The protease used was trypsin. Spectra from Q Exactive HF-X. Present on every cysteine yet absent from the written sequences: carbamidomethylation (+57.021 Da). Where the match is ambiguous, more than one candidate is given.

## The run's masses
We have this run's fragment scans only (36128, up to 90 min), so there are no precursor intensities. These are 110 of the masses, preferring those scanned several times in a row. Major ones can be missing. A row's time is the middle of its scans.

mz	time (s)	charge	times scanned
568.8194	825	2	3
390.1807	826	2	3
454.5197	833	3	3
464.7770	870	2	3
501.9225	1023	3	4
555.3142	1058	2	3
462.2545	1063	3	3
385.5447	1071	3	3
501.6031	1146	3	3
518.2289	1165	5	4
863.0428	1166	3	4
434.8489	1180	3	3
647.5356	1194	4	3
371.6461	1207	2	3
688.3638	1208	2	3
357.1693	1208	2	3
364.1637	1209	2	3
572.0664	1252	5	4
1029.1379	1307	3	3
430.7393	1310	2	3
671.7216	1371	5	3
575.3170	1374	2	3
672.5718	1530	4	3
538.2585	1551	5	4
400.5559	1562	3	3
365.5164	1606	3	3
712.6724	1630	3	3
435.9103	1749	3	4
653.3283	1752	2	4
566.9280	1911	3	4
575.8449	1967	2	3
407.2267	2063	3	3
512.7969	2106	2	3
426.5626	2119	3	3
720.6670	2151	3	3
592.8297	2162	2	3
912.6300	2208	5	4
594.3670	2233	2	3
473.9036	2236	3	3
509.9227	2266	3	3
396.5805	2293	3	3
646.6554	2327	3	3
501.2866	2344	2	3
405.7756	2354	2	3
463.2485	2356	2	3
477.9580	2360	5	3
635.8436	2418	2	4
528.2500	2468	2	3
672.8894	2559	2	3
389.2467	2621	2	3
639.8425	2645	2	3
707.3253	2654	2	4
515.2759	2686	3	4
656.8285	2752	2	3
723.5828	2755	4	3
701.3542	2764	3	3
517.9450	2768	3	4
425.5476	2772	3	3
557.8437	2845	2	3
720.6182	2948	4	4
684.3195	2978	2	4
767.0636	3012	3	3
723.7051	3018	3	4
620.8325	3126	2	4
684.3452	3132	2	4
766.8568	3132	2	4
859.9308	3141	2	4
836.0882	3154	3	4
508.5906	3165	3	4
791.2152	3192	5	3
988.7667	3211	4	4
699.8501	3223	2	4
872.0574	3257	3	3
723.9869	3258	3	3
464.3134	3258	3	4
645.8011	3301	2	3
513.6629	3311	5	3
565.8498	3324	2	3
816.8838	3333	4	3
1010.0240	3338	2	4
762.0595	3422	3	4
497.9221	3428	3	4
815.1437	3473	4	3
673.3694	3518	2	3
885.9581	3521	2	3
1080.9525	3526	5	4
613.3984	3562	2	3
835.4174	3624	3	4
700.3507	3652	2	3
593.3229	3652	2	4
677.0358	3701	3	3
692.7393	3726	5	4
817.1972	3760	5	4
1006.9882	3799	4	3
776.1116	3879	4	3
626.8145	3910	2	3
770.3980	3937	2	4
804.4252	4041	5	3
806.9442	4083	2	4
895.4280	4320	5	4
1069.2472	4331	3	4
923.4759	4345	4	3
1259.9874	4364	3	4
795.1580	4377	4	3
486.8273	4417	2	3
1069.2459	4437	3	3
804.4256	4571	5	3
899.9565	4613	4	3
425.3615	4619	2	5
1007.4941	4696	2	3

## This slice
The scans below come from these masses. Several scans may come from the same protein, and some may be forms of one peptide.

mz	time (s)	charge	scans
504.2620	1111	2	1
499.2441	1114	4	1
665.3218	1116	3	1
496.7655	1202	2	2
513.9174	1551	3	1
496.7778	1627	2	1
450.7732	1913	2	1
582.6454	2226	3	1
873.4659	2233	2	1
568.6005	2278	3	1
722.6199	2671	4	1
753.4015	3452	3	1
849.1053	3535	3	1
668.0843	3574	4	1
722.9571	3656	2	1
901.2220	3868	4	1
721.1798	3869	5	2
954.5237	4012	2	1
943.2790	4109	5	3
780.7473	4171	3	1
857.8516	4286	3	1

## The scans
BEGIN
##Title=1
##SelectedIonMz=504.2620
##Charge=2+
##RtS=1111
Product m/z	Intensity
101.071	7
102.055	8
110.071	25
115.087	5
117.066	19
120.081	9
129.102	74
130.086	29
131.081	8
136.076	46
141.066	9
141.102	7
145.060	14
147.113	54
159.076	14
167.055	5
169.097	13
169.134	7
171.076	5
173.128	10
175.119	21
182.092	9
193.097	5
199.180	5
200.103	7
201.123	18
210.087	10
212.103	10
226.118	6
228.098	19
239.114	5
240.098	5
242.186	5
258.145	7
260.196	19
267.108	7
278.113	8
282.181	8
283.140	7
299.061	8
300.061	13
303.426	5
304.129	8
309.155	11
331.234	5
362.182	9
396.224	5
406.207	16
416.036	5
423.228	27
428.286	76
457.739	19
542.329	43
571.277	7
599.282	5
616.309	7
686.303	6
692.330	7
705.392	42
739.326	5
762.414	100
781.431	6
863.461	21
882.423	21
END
Assignments: 147.11 [y_1 +K] | 260.20 [y_2 +L] | 331.23 [y_3 +A] | 428.29 [y_4 +P] | 542.33 [y_5 +N] | 705.39 [y_6 +Y] | 762.41 [y_7 +G] | 863.46 [y_8 +T] | 145.06 [b_2 +GS] | 129.10 [y_1-18] | 130.09 [y_1-17] | 242.19 [y_2-18] | 423.23 [y_8-18(2+)] | 228.10 [b_3-18] | 117.07 [a_2] | 131.08 [int. TG-28] | 141.07 [int. TG-18] | 141.10 [int. PA-28] | 159.08 [int. TG] | 169.10 [int. PA] | 212.10 [int. NP] | 278.11 [int. YN] | 282.18 [int. PAL] | 283.14 [int. NPA] | 396.22 [int. NPAL] | 136.08 [imm(Y)]
Interpretation: GSTGYNPALK
Assignment confidence: almost certain
Other candidates: none

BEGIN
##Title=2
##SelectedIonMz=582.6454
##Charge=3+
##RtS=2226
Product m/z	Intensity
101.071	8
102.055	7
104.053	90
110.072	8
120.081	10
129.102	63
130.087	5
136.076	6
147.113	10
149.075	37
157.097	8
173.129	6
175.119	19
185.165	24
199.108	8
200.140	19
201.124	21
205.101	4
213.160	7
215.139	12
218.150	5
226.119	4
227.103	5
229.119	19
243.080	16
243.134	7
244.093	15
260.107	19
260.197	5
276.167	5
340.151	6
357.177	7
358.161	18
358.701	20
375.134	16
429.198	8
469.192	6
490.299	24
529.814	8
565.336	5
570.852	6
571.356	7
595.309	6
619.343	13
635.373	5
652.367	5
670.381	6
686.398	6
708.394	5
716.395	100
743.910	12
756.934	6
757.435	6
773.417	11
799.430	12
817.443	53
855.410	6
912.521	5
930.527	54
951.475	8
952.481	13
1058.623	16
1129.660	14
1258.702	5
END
Assignments: 175.12 [y_1 +R] | 276.17 [y_2 +T] | 490.30 [y_4 +TL] | 619.34 [y_5 +E] | 716.40 [y_6 +P] | 358.70 [y_6(2+)] | 817.44 [y_7 +T] | 930.53 [y_8 +L] | 1058.62 [y_9 +K] | 529.81 [y_9(2+)] | 1129.66 [y_10 +A] | 565.34 [y_10(2+)] | 1258.70 [y_11 +E] | 686.40 [y_12(2+) +L] | 743.91 [y_13(2+) +D] | 260.11 [b_2 +MQ] | 375.13 [b_3 +D] | 799.43 [y_7-18] | 912.52 [y_8-18] | 243.08 [b_2-17] | 199.11 [int. TP] | 200.14 [int. AK] | 201.12 [int. DL-28] | 215.14 [int. LT] | 227.10 [int. PE] | 229.12 [int. DL] | 243.13 [int. LE] | 244.09 [int. QD] | 340.15 [int. DLE-18] | 357.18 [int. QDL] | 358.16 [int. DLE] | 429.20 [int. DLEA] | 101.07 [imm(Q)] | 102.06 [imm(E)] | 104.05 [imm(M)]
Interpretation: MQDLEAKLTPETLTR
Assignment confidence: highly likely
Other candidates: none

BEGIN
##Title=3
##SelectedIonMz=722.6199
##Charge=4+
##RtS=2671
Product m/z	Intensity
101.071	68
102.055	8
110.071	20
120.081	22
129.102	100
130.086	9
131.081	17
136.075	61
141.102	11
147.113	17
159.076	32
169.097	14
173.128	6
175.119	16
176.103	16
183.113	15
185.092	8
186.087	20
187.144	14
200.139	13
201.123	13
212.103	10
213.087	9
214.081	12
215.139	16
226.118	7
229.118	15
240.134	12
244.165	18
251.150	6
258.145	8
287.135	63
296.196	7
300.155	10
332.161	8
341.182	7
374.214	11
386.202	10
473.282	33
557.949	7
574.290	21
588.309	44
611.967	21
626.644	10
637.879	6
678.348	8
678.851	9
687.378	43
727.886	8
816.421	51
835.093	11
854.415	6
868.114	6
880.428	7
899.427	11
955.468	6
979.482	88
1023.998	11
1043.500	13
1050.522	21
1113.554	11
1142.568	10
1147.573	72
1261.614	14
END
Assignments: 175.12 [y_1 +R] | 374.21 [y_3 +QA] | 473.28 [y_4 +V] | 588.31 [y_5 +D] | 687.38 [y_6 +V] | 816.42 [y_7 +E] | 979.48 [y_8 +Y] | 1050.52 [y_9 +A] | 1147.57 [y_10 +P] | 574.29 [y_10(2+)] | 1261.61 [y_11 +N] | 955.47 [y_16(2+)] | 1024.00 [y_17(2+) +H] | 159.08 [b_2 +TG] | 287.14 [b_3 +Q] | 386.20 [b_4 +V] | 131.08 [a_2] | 141.10 [int. PA-28] | 169.10 [int. PA] | 173.13 [int. VT-28] | 183.11 [int. VT-18] | 186.09 [int. GQ] | 187.14 [int. TL-28] | 201.12 [int. VT] | 212.10 [int. NP] | 215.14 [int. TL] | 229.12 [int. LD] | 240.13 [int. EK-18] | 251.15 [int. HL] | 258.15 [int. EK] | 332.16 [int. PAY] | 101.07 [imm(Q)] | 102.06 [imm(E)] | 110.07 [imm(H)] | 136.08 [imm(Y)]
Interpretation: TGQVTLLQHLDYEKNPAYEVDVQAR
Assignment confidence: almost certain
Other candidates: none

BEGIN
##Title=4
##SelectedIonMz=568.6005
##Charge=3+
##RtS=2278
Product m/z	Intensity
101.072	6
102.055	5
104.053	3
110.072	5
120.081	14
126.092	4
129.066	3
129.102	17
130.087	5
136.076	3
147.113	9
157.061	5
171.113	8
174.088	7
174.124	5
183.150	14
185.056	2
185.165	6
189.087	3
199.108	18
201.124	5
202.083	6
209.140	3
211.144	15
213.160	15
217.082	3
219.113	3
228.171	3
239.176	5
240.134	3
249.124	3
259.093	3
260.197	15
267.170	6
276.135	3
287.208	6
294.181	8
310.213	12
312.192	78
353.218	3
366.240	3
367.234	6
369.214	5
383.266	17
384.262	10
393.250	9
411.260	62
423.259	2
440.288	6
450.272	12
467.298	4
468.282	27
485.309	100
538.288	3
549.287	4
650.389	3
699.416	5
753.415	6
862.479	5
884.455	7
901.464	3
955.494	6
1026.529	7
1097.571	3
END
Assignments: 147.11 [y_1 +K] | 260.20 [y_2 +L] | 538.29 [y_4 +YD] | 753.42 [y_6 +SK] | 884.46 [y_7 +M] | 955.49 [y_8 +A] | 1026.53 [y_9 +A] | 1097.57 [y_10 +A] | 549.29 [y_10(2+)] | 202.08 [b_2 +NS] | 129.10 [y_1-18] | 130.09 [y_1-17] | 185.06 [b_2-17] | 174.09 [a_2] | 102.06 [imm(E)] | 104.05 [imm(M)] | 120.08 [imm(F)] | 136.08 [imm(Y)]
Interpretation: NSEEFAAAMSKYDLK
Assignment confidence: almost certain
Other candidates: none

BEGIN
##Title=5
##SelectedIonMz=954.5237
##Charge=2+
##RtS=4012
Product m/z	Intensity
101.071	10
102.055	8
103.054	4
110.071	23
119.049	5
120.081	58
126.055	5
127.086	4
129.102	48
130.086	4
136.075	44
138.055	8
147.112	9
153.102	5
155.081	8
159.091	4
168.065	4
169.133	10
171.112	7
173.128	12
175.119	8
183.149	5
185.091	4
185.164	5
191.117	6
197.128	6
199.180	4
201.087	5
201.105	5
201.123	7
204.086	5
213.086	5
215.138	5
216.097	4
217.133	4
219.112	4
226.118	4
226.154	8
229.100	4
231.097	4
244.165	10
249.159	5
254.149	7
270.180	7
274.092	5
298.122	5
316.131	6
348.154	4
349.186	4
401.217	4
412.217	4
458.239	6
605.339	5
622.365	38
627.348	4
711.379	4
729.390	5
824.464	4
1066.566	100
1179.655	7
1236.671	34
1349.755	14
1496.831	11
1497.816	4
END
Assignments: 175.12 [y_1 +R] | 622.37 [y_6] | 1066.57 [y_10] | 1179.66 [y_11 +I] | 1236.67 [y_12 +G] | 1349.76 [y_13 +L] | 1496.83 [y_14 +F] | 155.08 [b_2 +GP] | 254.15 [b_3 +V] | 412.22 [b_5 +SA] | 729.39 [b_8 +FLG] | 605.34 [y_6-17] | 711.38 [b_8-18] | 824.46 [b_9-18] | 127.09 [a_2] | 226.15 [a_3] | 169.13 [int. PV-28] | 171.11 [int. LG] | 191.12 [int. AF-28] | 197.13 [int. PV] | 201.09 [int. AE] | 219.11 [int. AF] | 348.15 [int. FAE] | 102.06 [imm(E)] | 120.08 [imm(F)]
Interpretation: GPVSAFLGIPFAEPPVGPR
Assignment confidence: almost certain
Other candidates: none

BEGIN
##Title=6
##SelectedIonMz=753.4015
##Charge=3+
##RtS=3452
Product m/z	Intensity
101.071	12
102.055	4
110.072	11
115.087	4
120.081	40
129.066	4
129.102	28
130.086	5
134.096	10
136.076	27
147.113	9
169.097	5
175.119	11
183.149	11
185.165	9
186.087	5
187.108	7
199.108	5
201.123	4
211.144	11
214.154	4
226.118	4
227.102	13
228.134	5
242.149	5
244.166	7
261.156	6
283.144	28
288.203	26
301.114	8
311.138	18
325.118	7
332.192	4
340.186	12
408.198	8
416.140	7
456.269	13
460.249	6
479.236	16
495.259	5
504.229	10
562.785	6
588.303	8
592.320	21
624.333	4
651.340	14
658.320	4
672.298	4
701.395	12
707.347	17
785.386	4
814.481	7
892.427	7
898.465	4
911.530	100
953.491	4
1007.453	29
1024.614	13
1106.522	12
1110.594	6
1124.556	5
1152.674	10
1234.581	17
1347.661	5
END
Assignments: 175.12 [y_1 +R] | 288.20 [y_2 +L] | 460.25 [y_4 +GD] | 701.40 [y_6 +LQ] | 814.48 [y_7 +L] | 911.53 [y_8 +P] | 456.27 [y_8(2+)] | 1024.61 [y_9 +I] | 1152.67 [y_10 +Q] | 408.20 [b_5] | 479.24 [b_6 +A] | 592.32 [b_7 +L] | 707.35 [b_8 +D] | 892.43 [b_10 +GQ] | 1007.45 [b_11 +D] | 504.23 [b_11(2+)] | 1106.52 [b_12 +V] | 1234.58 [b_13 +Q] | 1347.66 [b_14 +I] | 183.15 [int. IP-28] | 186.09 [int. GQ] | 211.14 [int. IP] | 214.15 [int. QI-28] | 228.13 [int. VQ] | 242.15 [int. QI] | 301.11 [int. DGQ] | 416.14 [int. DGQD] | 624.33 [int. PLLQGD] | 101.07 [imm(Q)] | 110.07 [imm(H)]
Interpretation: HGGGVALDGQDVQIPLLQGDLR
Assignment confidence: almost certain
Other candidates: none

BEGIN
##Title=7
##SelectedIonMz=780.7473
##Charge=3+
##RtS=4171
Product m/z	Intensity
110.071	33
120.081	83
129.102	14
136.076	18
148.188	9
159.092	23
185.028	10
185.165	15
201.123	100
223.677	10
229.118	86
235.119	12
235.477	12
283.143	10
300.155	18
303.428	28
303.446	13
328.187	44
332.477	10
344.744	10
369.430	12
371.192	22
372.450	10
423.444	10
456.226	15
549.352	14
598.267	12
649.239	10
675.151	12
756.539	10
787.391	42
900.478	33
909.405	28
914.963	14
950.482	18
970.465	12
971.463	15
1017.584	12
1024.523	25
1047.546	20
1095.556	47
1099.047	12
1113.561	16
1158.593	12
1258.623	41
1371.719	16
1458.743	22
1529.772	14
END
Assignments: 549.35 [y_4] | 1024.52 [y_8] | 1095.56 [y_9 +A] | 1258.62 [y_10 +Y] | 1371.72 [y_11 +L] | 1458.74 [y_12 +S] | 1529.77 [y_13 +A] | 914.96 [y_16(2+) +ADL] | 950.48 [y_17(2+) +A] | 229.12 [b_2 +DL] | 328.19 [b_3 +V] | 1047.55 [y_19-18(2+)] | 201.12 [a_2] | 300.16 [int. ADL] | 371.19 [int. LAAD] | 120.08 [imm(F)] | 136.08 [imm(Y)]
Interpretation: DLVLAADLASLYAMTQDKVFR
Assignment confidence: almost certain
Other candidates: none

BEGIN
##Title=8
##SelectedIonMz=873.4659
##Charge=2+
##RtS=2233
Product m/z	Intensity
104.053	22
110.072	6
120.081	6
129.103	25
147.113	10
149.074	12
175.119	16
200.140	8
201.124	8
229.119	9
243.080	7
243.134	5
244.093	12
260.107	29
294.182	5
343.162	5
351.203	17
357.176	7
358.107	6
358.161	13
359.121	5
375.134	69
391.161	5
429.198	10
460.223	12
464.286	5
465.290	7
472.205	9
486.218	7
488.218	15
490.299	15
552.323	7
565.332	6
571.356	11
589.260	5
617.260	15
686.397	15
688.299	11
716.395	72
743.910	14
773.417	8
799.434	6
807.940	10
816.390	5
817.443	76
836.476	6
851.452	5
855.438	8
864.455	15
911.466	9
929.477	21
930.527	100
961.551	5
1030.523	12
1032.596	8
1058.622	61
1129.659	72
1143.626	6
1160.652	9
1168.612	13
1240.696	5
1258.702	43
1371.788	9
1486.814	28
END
The same neutral mass as scan 2, in a different charge state and at about the same time. The peaks in common include that scan's y_7, y_8, y_9, y_10, y_10(2+), y_11, y_12(2+) and y_13(2+).
Assignments: 175.12 [y_1 +R] | 490.30 [y_4 +TLT] | 716.40 [y_6 +PE] | 817.44 [y_7 +T] | 930.53 [y_8 +L] | 1058.62 [y_9 +K] | 1129.66 [y_10 +A] | 565.33 [y_10(2+)] | 1258.70 [y_11 +E] | 1371.79 [y_12 +L] | 686.40 [y_12(2+)] | 1486.81 [y_13 +D] | 743.91 [y_13(2+)] | 807.94 [y_14(2+) +Q] | 260.11 [b_2 +MQ] | 375.13 [b_3 +D] | 488.22 [b_4 +L] | 617.26 [b_5 +E] | 688.30 [b_6 +A] | 816.39 [b_7 +K] | 929.48 [b_8 +L] | 1030.52 [b_9 +T] | 799.43 [y_7-18] | 1240.70 [y_11-18] | 243.08 [b_2-17] | 358.11 [b_3-17] | 911.47 [b_8-18] | 460.22 [a_4] | 864.46 [precursor-18(2+)] | 200.14 [int. AK] | 201.12 [int. DL-28] | 229.12 [int. DL] | 243.13 [int. LE] | 244.09 [int. QD] | 357.18 [int. QDL] | 358.16 [int. DLE] | 429.20 [int. DLEA] | 486.22 [int. QDLE] | 104.05 [imm(M)]
Interpretation: MQDLEAKLTPETLTR
Assignment confidence: highly likely
Other candidates: none

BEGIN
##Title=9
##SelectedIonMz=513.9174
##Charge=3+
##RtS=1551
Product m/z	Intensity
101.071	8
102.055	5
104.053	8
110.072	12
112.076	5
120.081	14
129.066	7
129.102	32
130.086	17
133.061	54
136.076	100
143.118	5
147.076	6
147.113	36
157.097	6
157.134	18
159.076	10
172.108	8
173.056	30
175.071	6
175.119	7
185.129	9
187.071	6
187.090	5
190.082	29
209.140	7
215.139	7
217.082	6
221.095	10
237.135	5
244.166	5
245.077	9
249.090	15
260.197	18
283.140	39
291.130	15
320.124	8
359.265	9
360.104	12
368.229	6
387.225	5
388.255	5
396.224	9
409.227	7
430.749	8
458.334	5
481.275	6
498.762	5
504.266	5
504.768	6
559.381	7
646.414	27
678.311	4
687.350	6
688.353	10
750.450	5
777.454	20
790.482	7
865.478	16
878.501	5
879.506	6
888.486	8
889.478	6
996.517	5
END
Assignments: 147.11 [y_1 +K] | 388.26 [y_4 +AAV] | 750.45 [y_7 +SFK] | 865.48 [y_8 +N[+0.9840]] | 996.52 [y_9 +M] | 498.76 [y_9(2+)] | 678.31 [y_12(2+) +DED] | 185.13 [b_2 +LA] | 129.10 [y_1-18] | 130.09 [y_1-17] | 157.13 [a_2] | 102.06 [imm(E)] | 104.05 [imm(M)] | 120.08 [imm(F)]
Interpretation: LADEDMN[+0.9840]SFKAAVK
Assignment confidence: highly likely
Other candidates: none

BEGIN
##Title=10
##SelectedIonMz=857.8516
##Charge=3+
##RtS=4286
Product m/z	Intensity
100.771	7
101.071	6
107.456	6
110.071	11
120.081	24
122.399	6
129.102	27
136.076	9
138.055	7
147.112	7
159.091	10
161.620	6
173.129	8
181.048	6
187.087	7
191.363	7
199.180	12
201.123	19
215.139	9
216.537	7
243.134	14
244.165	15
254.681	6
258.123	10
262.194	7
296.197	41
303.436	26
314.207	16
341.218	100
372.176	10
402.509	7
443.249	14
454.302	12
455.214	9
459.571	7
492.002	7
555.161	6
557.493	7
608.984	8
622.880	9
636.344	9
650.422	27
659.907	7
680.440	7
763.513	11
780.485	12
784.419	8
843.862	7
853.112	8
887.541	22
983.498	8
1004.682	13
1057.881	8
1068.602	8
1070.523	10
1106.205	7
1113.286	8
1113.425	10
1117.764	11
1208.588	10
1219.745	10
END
Assignments: 147.11 [y_1 +K] | 244.17 [y_2 +P] | 341.22 [y_3 +P] | 454.30 [y_4 +L] | 650.42 [y_6 +PV] | 763.51 [y_7 +L] | 1004.68 [y_9 +LK] | 1117.76 [y_10 +L] | 680.44 [y_12(2+) +NQ] | 780.49 [y_14(2+) +AE] | 887.54 [y_16(2+) +TL] | 201.12 [b_2 +LS] | 314.21 [b_3 +L] | 129.10 [y_1-18] | 296.20 [b_3-18] | 173.13 [a_2] | 215.14 [int. LT] | 243.13 [int. LE] | 372.18 [int. LEE] | 443.25 [int. SLLE] | 101.07 [imm(Q)]
Interpretation: LSLLEELTLAENQLLKLPVLPPK
Assignment confidence: almost certain
Other candidates: none

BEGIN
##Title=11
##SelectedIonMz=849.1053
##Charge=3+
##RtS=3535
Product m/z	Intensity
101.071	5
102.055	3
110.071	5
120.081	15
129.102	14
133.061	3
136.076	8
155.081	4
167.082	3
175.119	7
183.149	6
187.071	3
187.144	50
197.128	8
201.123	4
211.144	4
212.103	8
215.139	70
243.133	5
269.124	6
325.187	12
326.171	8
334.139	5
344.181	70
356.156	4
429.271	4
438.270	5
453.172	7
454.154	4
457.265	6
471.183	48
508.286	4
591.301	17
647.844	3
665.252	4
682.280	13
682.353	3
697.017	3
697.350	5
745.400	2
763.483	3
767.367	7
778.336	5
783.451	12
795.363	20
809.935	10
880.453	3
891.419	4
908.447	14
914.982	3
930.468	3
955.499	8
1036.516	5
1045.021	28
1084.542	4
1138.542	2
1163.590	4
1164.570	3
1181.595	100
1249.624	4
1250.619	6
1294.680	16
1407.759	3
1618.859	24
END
Assignments: 175.12 [y_1 +R] | 508.29 [y_4 +SFV] | 783.45 [y_6 +FK] | 955.50 [y_8 +GD] | 1084.54 [y_9 +E] | 1181.60 [y_10 +P] | 591.30 [y_10(2+)] | 1294.68 [y_11 +I] | 647.84 [y_11(2+)] | 1407.76 [y_12 +I] | 1618.86 [y_14 +PN] | 809.94 [y_14(2+)] | 1045.02 [y_19(2+)] | 215.14 [b_2 +TL] | 344.18 [b_3 +E] | 457.27 [b_4 +I] | 1138.54 [b_11] | 1163.59 [y_10-18] | 1164.57 [y_10-17] | 1036.52 [y_19-17(2+)] | 197.13 [b_2-18] | 326.17 [b_3-18] | 187.14 [a_2] | 429.27 [a_4] | 155.08 [int. PG] | 183.15 [int. IP-28] | 187.07 [int. EG] | 211.14 [int. IP] | 212.10 [int. PN] | 243.13 [int. LE] | 269.12 [int. PGN] | 325.19 [int. PNI] | 356.16 [int. PGNS] | 438.27 [int. PNII] | 471.18 [int. PGNSD] | 102.06 [imm(E)] | 120.08 [imm(F)]
Interpretation: TLEIPGNSDPNIIPEGDFKSFVR
Assignment confidence: almost certain
Other candidates: none

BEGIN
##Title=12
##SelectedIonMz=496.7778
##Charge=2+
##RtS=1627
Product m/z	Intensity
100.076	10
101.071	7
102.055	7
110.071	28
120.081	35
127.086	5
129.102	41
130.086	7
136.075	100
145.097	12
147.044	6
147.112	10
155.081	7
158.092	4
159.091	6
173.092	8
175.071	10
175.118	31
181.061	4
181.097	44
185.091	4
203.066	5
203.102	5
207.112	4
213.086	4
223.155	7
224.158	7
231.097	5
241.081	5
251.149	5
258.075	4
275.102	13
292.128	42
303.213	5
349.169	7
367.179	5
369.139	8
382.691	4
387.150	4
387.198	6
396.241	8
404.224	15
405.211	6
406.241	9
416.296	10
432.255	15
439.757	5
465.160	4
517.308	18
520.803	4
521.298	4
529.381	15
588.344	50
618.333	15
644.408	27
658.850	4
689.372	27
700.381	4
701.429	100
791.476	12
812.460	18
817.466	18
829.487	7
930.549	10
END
Assignments: 175.12 [y_1 +R] | 404.22 [y_3 +TQ] | 517.31 [y_4 +I] | 588.34 [y_5 +A] | 701.43 [y_6 +L] | 829.49 [y_7 +Q] | 292.13 [b_2 +YQ] | 405.21 [b_3 +L] | 158.09 [y_1-17] | 812.46 [y_7-17] | 406.24 [y_7-18(2+)] | 275.10 [b_2-17] | 387.20 [b_3-18] | 101.07 [imm(Q)] | 136.08 [imm(Y)]
Interpretation: YQLAITQR
Assignment confidence: almost certain
Other candidates: none

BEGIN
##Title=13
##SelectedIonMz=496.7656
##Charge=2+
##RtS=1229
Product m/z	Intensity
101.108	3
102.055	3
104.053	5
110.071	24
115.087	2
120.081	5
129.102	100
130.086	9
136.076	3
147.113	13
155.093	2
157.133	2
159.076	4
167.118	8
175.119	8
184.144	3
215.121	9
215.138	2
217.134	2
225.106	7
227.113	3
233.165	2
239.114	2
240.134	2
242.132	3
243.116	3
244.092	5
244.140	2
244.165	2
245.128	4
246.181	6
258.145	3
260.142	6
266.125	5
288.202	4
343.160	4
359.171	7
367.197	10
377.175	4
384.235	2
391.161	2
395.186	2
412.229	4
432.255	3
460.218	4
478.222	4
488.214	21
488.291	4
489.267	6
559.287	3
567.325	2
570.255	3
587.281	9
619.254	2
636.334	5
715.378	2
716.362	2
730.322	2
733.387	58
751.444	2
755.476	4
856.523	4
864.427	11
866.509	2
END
Assignments: 147.11 [y_1 +K] | 246.18 [y_2 +V] | 489.27 [y_4 +NE] | 636.33 [y_5 +F] | 733.39 [y_6 +P] | 367.20 [y_6(2+)] | 864.43 [y_7 +M] | 260.14 [b_2 +KM] | 129.10 [y_1-18] | 130.09 [y_1-17] | 715.38 [y_6-18] | 716.36 [y_6-17] | 242.13 [b_2-18] | 243.12 [b_2-17] | 730.32 [b_6-17] | 101.11 [a_1] | 343.16 [int. NEV] | 359.17 [int. PFN] | 391.16 [int. FNE] | 488.21 [int. PFNE] | 587.28 [int. PFNEV] | 102.06 [imm(E)] | 104.05 [imm(M)] | 120.08 [imm(F)]
Interpretation: KMPFNEVK
Assignment confidence: almost certain
Other candidates: none

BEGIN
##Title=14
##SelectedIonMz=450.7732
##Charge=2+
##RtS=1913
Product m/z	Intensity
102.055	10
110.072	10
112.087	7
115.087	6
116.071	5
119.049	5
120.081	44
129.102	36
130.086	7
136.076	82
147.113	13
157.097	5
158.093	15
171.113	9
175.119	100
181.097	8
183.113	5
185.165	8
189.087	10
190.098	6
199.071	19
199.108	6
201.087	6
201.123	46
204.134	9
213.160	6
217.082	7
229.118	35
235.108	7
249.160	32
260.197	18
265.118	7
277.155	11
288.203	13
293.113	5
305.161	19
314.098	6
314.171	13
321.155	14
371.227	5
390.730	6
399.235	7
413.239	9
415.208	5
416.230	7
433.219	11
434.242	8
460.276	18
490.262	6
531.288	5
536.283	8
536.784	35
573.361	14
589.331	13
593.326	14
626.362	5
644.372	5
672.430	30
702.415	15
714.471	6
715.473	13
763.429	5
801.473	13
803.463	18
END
Assignments: 147.11 [y_1 +K] | 260.20 [y_2 +I] | 460.28 [y_4 +AE] | 573.36 [y_5 +L] | 672.43 [y_6 +V] | 229.12 [b_2 +DI] | 129.10 [y_1-18] | 130.09 [y_1-17] | 371.23 [y_3-18] | 201.12 [a_2] | 102.06 [imm(E)]
Interpretation: DIVLAEIK
Assignment confidence: about even
Other candidates: VEVIAELK [less likely]; DLVIEALK [less likely]
Another sequence also explains some of the peaks.

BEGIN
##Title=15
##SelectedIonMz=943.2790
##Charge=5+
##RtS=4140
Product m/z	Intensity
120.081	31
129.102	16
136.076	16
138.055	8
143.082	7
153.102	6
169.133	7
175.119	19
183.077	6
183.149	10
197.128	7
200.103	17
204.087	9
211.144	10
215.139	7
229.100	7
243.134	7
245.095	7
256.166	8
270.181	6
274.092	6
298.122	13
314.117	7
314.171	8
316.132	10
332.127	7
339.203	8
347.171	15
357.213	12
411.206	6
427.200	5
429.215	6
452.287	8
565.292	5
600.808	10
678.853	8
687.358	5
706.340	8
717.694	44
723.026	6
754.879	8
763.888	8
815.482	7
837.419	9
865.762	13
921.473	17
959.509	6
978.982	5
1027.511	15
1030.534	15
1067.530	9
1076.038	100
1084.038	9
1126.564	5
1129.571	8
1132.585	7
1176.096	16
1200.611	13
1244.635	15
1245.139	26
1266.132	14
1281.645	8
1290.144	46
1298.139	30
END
Assignments: 175.12 [y_1 +R] | 921.47 [y_14(2+)] | 978.98 [y_15(2+) +D] | 1027.51 [y_16(2+) +P] | 1076.04 [y_17(2+) +P] | 717.69 [y_17(3+)] | 1132.59 [y_18(2+) +L] | 1176.10 [y_19(2+) +S] | 1298.14 [y_21(2+) +PM[+15.9949]] | 865.76 [y_21(3+)] | 143.08 [b_2 +AA] | 256.17 [b_3 +L] | 357.21 [b_4 +T] | 1129.57 [b_11] | 565.29 [b_11(2+)] | 1200.61 [b_12 +A] | 600.81 [b_12(2+)] | 678.85 [b_14(2+) +VG] | 1281.65 [b_25(2+)] | 411.21 [y_6-18(2+)] | 1067.53 [y_17-17(2+)] | 1266.13 [y_21-64(2+)] | 339.20 [b_4-18] | 452.29 [b_5-18] | 763.89 [b_16-18(2+)] | 837.42 [b_17-18(2+)] | 183.15 [int. IP-28] | 197.13 [int. LT-18] | 211.14 [int. IP] | 215.14 [int. LT] | 243.13 [int. LE] | 245.10 [int. PM[+15.9949]] | 314.12 [int. PM[+15.9949]S-18] | 314.17 [int. LEA] | 332.13 [int. PM[+15.9949]S] | 429.22 [int. AIPM[+15.9949]] | 120.08 [imm(F)] | 136.08 [imm(Y)]
Interpretation: AALTIDEKGTEAVGSTFLEAIPM[+15.9949]SLPPDVEFNRPFLCILYDR
Assignment confidence: highly likely
Other candidates: none

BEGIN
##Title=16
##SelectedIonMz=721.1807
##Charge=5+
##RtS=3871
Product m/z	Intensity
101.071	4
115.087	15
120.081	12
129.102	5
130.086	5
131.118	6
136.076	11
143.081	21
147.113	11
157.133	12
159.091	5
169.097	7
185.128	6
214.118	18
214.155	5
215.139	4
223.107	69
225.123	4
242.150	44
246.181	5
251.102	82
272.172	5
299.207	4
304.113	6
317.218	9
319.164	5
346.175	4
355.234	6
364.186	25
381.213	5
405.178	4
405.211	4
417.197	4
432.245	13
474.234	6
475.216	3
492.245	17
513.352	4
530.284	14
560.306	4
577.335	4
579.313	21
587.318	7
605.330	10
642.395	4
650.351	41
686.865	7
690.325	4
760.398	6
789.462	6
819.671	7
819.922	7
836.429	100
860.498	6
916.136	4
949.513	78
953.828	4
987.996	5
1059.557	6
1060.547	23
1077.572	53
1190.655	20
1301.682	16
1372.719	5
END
Assignments: 272.17 [y_2 +PR] | 513.35 [y_4 +KL] | 642.40 [y_5 +E] | 789.46 [y_6 +F] | 860.50 [y_7 +A] | 1301.68 [y_11] | 1372.72 [y_12 +A] | 686.87 [y_12(2+)] | 760.40 [y_13(2+) +F] | 916.14 [y_24(3+)] | 953.83 [y_25(3+) +L] | 143.08 [b_2 +AA] | 214.12 [b_3 +A] | 115.09 [a_2] | 120.08 [imm(F)]
Interpretation: AAAITSDILETLGRDGHFTLFAPTNEAFEKLPR
Assignment confidence: highly likely
Other candidates: none
Apparently also in the isolation window: SYIQLWAFDAVK/2 at m/z 720.88, with 147.11 [y_1] | 246.18 [y_2] | 251.10 [b_2] | 317.22 [y_3] | 364.19 [b_3] | 432.25 [y_4] | 492.25 [b_4] | 579.31 [y_5] | 605.33 [b_5] | 650.35 [y_6] | 836.43 [y_7] | 949.51 [y_8] | 1077.57 [y_9] | 1190.66 [y_10]

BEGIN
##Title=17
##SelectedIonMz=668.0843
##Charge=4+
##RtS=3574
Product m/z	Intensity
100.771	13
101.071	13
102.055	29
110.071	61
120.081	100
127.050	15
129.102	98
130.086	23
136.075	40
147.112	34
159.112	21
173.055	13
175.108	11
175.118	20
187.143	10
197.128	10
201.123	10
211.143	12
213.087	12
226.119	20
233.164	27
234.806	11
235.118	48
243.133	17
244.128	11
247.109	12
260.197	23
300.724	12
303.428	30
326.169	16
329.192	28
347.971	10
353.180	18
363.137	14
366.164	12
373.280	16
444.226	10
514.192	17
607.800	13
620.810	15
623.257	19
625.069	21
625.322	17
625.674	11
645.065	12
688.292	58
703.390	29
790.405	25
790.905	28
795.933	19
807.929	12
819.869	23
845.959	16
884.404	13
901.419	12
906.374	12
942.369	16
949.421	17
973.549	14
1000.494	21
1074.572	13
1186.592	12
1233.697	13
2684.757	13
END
Assignments: 147.11 [y_1 +K] | 260.20 [y_2 +I] | 373.28 [y_3 +L] | 187.14 [y_3(2+)] | 300.72 [y_5(2+) +VK] | 973.55 [y_8 +DEE] | 1233.70 [y_10 +FL] | 173.06 [b_2 +GD] | 942.37 [b_8] | 129.10 [y_1-18] | 130.09 [y_1-17] | 623.26 [int. PHICD] | 102.06 [imm(E)] | 110.07 [imm(H)] | 120.08 [imm(F)]
Interpretation: GDPHICDFLENHFLDEEVKLIK via the M+1 peak
Assignment confidence: more likely than not
Other candidates: GDPHICDFLEN[+0.9840]HFLDEEVKLIK [less likely]
Either deamidation, or the instrument picked a heavier isotope.

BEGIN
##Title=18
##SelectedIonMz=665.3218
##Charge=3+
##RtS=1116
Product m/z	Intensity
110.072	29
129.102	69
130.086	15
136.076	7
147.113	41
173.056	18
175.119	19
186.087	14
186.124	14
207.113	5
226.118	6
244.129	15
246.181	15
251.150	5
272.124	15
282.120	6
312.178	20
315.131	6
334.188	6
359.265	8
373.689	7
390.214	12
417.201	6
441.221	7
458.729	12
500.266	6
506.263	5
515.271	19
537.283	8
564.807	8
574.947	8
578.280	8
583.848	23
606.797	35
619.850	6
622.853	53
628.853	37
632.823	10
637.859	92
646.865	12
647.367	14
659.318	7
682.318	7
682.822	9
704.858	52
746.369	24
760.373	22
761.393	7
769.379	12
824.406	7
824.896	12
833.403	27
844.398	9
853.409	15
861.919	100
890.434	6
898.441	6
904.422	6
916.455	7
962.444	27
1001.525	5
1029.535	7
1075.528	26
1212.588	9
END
Assignments: 175.12 [y_1 +R] | 312.18 [y_2 +H] | 441.22 [y_3 +E] | 578.28 [y_4 +H] | 746.37 [y_6 +PA] | 373.69 [y_6(2+)] | 833.40 [y_7 +S] | 417.20 [y_7(2+)] | 962.44 [y_8 +E] | 1075.53 [y_9 +L] | 1212.59 [y_10 +H] | 606.80 [y_10(2+)] | 704.86 [y_12(2+) +PV] | 769.38 [y_13(2+) +E] | 861.92 [y_15(2+) +GQ] | 574.95 [y_15(3+)] | 173.06 [b_2 +DG] | 272.12 [b_3 +V] | 760.37 [y_13-18(2+)] | 824.41 [y_14-18(2+)] | 824.90 [y_14-17(2+)] | 853.41 [y_15-17(2+)] | 244.13 [a_3] | 659.32 [precursor-18(3+)] | 186.09 [int. GQ] | 251.15 [int. HL] | 315.13 [int. GQE] | 334.19 [int. PVH] | 110.07 [imm(H)]
Interpretation: DGVGQEPVHLESPAHEHR
Assignment confidence: almost certain
Other candidates: none

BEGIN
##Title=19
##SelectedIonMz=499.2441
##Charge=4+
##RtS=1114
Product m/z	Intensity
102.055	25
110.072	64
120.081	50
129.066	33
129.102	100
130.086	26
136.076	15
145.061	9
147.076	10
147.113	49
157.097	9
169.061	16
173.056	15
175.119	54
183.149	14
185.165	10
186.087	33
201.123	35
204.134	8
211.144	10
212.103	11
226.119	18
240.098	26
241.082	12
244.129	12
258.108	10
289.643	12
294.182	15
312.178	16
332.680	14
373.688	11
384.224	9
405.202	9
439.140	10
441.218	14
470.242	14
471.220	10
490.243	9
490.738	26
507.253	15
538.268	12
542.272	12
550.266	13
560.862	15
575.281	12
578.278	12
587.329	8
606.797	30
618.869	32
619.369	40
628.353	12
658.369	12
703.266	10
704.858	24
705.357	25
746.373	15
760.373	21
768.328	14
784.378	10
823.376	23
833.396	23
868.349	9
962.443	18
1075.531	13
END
The same neutral mass as scan 18, in a different charge state and at about the same time. The peaks in common include scan 18's y_4, y_6, y_6(2+), y_7, y_8, y_9, y_10(2+) and y_12(2+).
Assignments: 175.12 [y_1 +R] | 312.18 [y_2 +H] | 441.22 [y_3 +E] | 578.28 [y_4 +H] | 289.64 [y_4(2+)] | 746.37 [y_6 +PA] | 373.69 [y_6(2+)] | 833.40 [y_7 +S] | 962.44 [y_8 +E] | 1075.53 [y_9 +L] | 538.27 [y_9(2+)] | 606.80 [y_10(2+) +H] | 704.86 [y_12(2+) +PV] | 470.24 [y_12(3+)] | 173.06 [b_2 +DG] | 760.37 [y_13-18(2+)] | 145.06 [a_2] | 244.13 [a_3] | 102.06 [imm(E)] | 110.07 [imm(H)] | 705.36 [y_12(2+) M+1]
Interpretation: DGVGQEPVHLESPAHEHR
Assignment confidence: almost certain
Other candidates: none

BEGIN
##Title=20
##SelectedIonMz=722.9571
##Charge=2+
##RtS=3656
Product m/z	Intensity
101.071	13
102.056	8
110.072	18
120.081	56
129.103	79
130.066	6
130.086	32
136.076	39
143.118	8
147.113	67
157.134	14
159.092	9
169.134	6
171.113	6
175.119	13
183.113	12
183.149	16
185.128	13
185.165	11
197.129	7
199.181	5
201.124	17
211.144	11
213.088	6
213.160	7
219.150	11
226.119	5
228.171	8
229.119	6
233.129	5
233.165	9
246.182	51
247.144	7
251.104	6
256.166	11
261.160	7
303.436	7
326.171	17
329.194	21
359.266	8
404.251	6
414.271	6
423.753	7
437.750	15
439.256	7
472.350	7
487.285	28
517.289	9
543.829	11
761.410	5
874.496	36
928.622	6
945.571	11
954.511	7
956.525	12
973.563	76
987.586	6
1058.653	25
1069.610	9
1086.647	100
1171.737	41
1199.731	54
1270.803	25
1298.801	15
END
Assignments: 147.11 [y_1 +K] | 246.18 [y_2 +V] | 359.27 [y_3 +I] | 472.35 [y_4 +L] | 928.62 [y_8] | 247.14 [b_2 +VF] | 517.29 [b_4 +NR] | 761.41 [b_6 +PF] | 874.50 [b_7 +L] | 437.75 [b_7(2+)] | 973.56 [b_8 +V] | 487.29 [b_8(2+)] | 1086.65 [b_9 +L] | 543.83 [b_9(2+)] | 1199.73 [b_10 +I] | 1298.80 [b_11 +V] | 129.10 [y_1-18] | 130.09 [y_1-17] | 228.17 [y_2-18] | 219.15 [a_2] | 945.57 [a_8] | 1058.65 [a_9] | 1171.74 [a_10] | 1270.80 [a_11] | 185.17 [int. LV-28] | 213.16 [int. LV] | 233.17 [int. FL-28] | 261.16 [int. FL] | 120.08 [imm(F)]
Interpretation: VFNRPFLVLIVK
Assignment confidence: almost certain
Other candidates: none

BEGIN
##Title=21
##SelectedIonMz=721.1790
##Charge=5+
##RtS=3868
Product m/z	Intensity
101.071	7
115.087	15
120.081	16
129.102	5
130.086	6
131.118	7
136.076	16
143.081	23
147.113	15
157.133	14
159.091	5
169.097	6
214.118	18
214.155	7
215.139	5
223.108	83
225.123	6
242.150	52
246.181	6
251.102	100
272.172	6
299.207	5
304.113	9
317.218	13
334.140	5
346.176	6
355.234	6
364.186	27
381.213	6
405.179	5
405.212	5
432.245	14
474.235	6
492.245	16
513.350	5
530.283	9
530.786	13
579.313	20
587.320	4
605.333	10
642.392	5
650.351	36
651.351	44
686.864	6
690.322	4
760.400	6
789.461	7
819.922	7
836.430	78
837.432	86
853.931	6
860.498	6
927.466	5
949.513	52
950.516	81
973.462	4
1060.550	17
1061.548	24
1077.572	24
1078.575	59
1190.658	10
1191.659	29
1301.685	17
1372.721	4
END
Same precursor as scan 16 and at about the same time. The peaks in common include scan 16's y_4, y_5, y_6, y_7, y_11, y_12, y_12(2+) and y_13(2+).
Assignments: 272.17 [y_2 +PR] | 513.35 [y_4 +KL] | 642.39 [y_5 +E] | 789.46 [y_6 +F] | 860.50 [y_7 +A] | 1301.69 [y_11] | 651.35 [y_11(2+)] | 1372.72 [y_12 +A] | 686.86 [y_12(2+)] | 760.40 [y_13(2+) +F] | 143.08 [b_2 +AA] | 214.12 [b_3 +A] | 115.09 [a_2] | 120.08 [imm(F)]
Interpretation: AAAITSDILETLGRDGHFTLFAPTNEAFEKLPR
Assignment confidence: highly likely
Other candidates: none
Apparently also in the isolation window: SYIQLWAFDAVK/2 at m/z 720.88, with 147.11 [y_1] | 246.18 [y_2] | 251.10 [b_2] | 317.22 [y_3] | 364.19 [b_3] | 432.25 [y_4] | 492.25 [b_4] | 579.31 [y_5] | 605.33 [b_5] | 650.35 [y_6] | 836.43 [y_7] | 949.51 [y_8] | 1077.57 [y_9] | 1190.66 [y_10]

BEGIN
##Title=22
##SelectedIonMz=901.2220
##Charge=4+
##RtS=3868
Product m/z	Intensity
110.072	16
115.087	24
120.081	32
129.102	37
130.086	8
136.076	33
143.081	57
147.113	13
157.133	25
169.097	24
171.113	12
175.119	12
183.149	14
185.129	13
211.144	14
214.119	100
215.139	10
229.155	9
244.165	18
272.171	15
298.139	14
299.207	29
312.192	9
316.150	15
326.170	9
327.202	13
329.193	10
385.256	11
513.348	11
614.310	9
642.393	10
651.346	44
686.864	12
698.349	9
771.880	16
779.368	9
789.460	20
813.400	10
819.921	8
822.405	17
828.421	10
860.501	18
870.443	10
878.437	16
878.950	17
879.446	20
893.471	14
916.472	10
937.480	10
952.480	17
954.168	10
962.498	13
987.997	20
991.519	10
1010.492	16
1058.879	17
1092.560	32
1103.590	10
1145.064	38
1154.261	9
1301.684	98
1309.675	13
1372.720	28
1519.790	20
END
Same neutral mass as scan 21, at another charge and at about the same time. Recurring here: scan 21's y_4, y_5, y_6, y_7, y_11, y_11(2+), y_12 and y_12(2+).
Assignments: 175.12 [y_1 +R] | 272.17 [y_2 +P] | 385.26 [y_3 +L] | 513.35 [y_4 +K] | 642.39 [y_5 +E] | 789.46 [y_6 +F] | 860.50 [y_7 +A] | 1103.59 [y_9 +NE] | 1301.68 [y_11 +PT] | 651.35 [y_11(2+)] | 1372.72 [y_12 +A] | 686.86 [y_12(2+)] | 1519.79 [y_13 +F] | 991.52 [y_26(3+)] | 1058.88 [y_28(3+) +SD] | 1092.56 [y_29(3+) +T] | 143.08 [b_2 +AA] | 214.12 [b_3 +A] | 327.20 [b_4 +I] | 115.09 [a_2] | 299.21 [a_4] | 157.13 [int. AI-28] | 169.10 [int. AP] | 171.11 [int. LG] | 183.15 [int. LP-28] | 185.13 [int. AI] | 211.14 [int. LP] | 215.14 [int. IT] | 298.14 [int. SDI-18] | 316.15 [int. SDI] | 110.07 [imm(H)] | 120.08 [imm(F)]
Interpretation: AAAITSDILETLGRDGHFTLFAPTNEAFEKLPR
Assignment confidence: almost certain
Other candidates: none

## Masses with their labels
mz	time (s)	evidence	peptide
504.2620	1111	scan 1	GSTGYNPALK
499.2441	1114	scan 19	DGVGQEPVHLESPAHEHR
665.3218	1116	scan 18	DGVGQEPVHLESPAHEHR
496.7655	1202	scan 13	KMPFNEVK
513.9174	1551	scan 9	LADEDMN[+0.9840]SFKAAVK
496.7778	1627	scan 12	YQLAITQR
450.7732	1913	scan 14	DIVLAEIK (only a guess)
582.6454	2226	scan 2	MQDLEAKLTPETLTR
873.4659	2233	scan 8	MQDLEAKLTPETLTR
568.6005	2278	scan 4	NSEEFAAAMSKYDLK
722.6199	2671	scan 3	TGQVTLLQHLDYEKNPAYEVDVQAR
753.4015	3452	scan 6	HGGGVALDGQDVQIPLLQGDLR
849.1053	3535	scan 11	TLEIPGNSDPNIIPEGDFKSFVR
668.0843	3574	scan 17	GDPHICDFLENHFLDEEVKLIK via the M+1 peak (uncertain)
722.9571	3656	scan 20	VFNRPFLVLIVK
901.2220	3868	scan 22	AAAITSDILETLGRDGHFTLFAPTNEAFEKLPR
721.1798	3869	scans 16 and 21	AAAITSDILETLGRDGHFTLFAPTNEAFEKLPR
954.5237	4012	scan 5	GPVSAFLGIPFAEPPVGPR
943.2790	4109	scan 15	AALTIDEKGTEAVGSTFLEAIPM[+15.9949]SLPPDVEFNRPFLCILYDR
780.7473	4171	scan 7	DLVLAADLASLYAMTQDKVFR
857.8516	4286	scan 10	LSLLEELTLAENQLLKLPVLPPK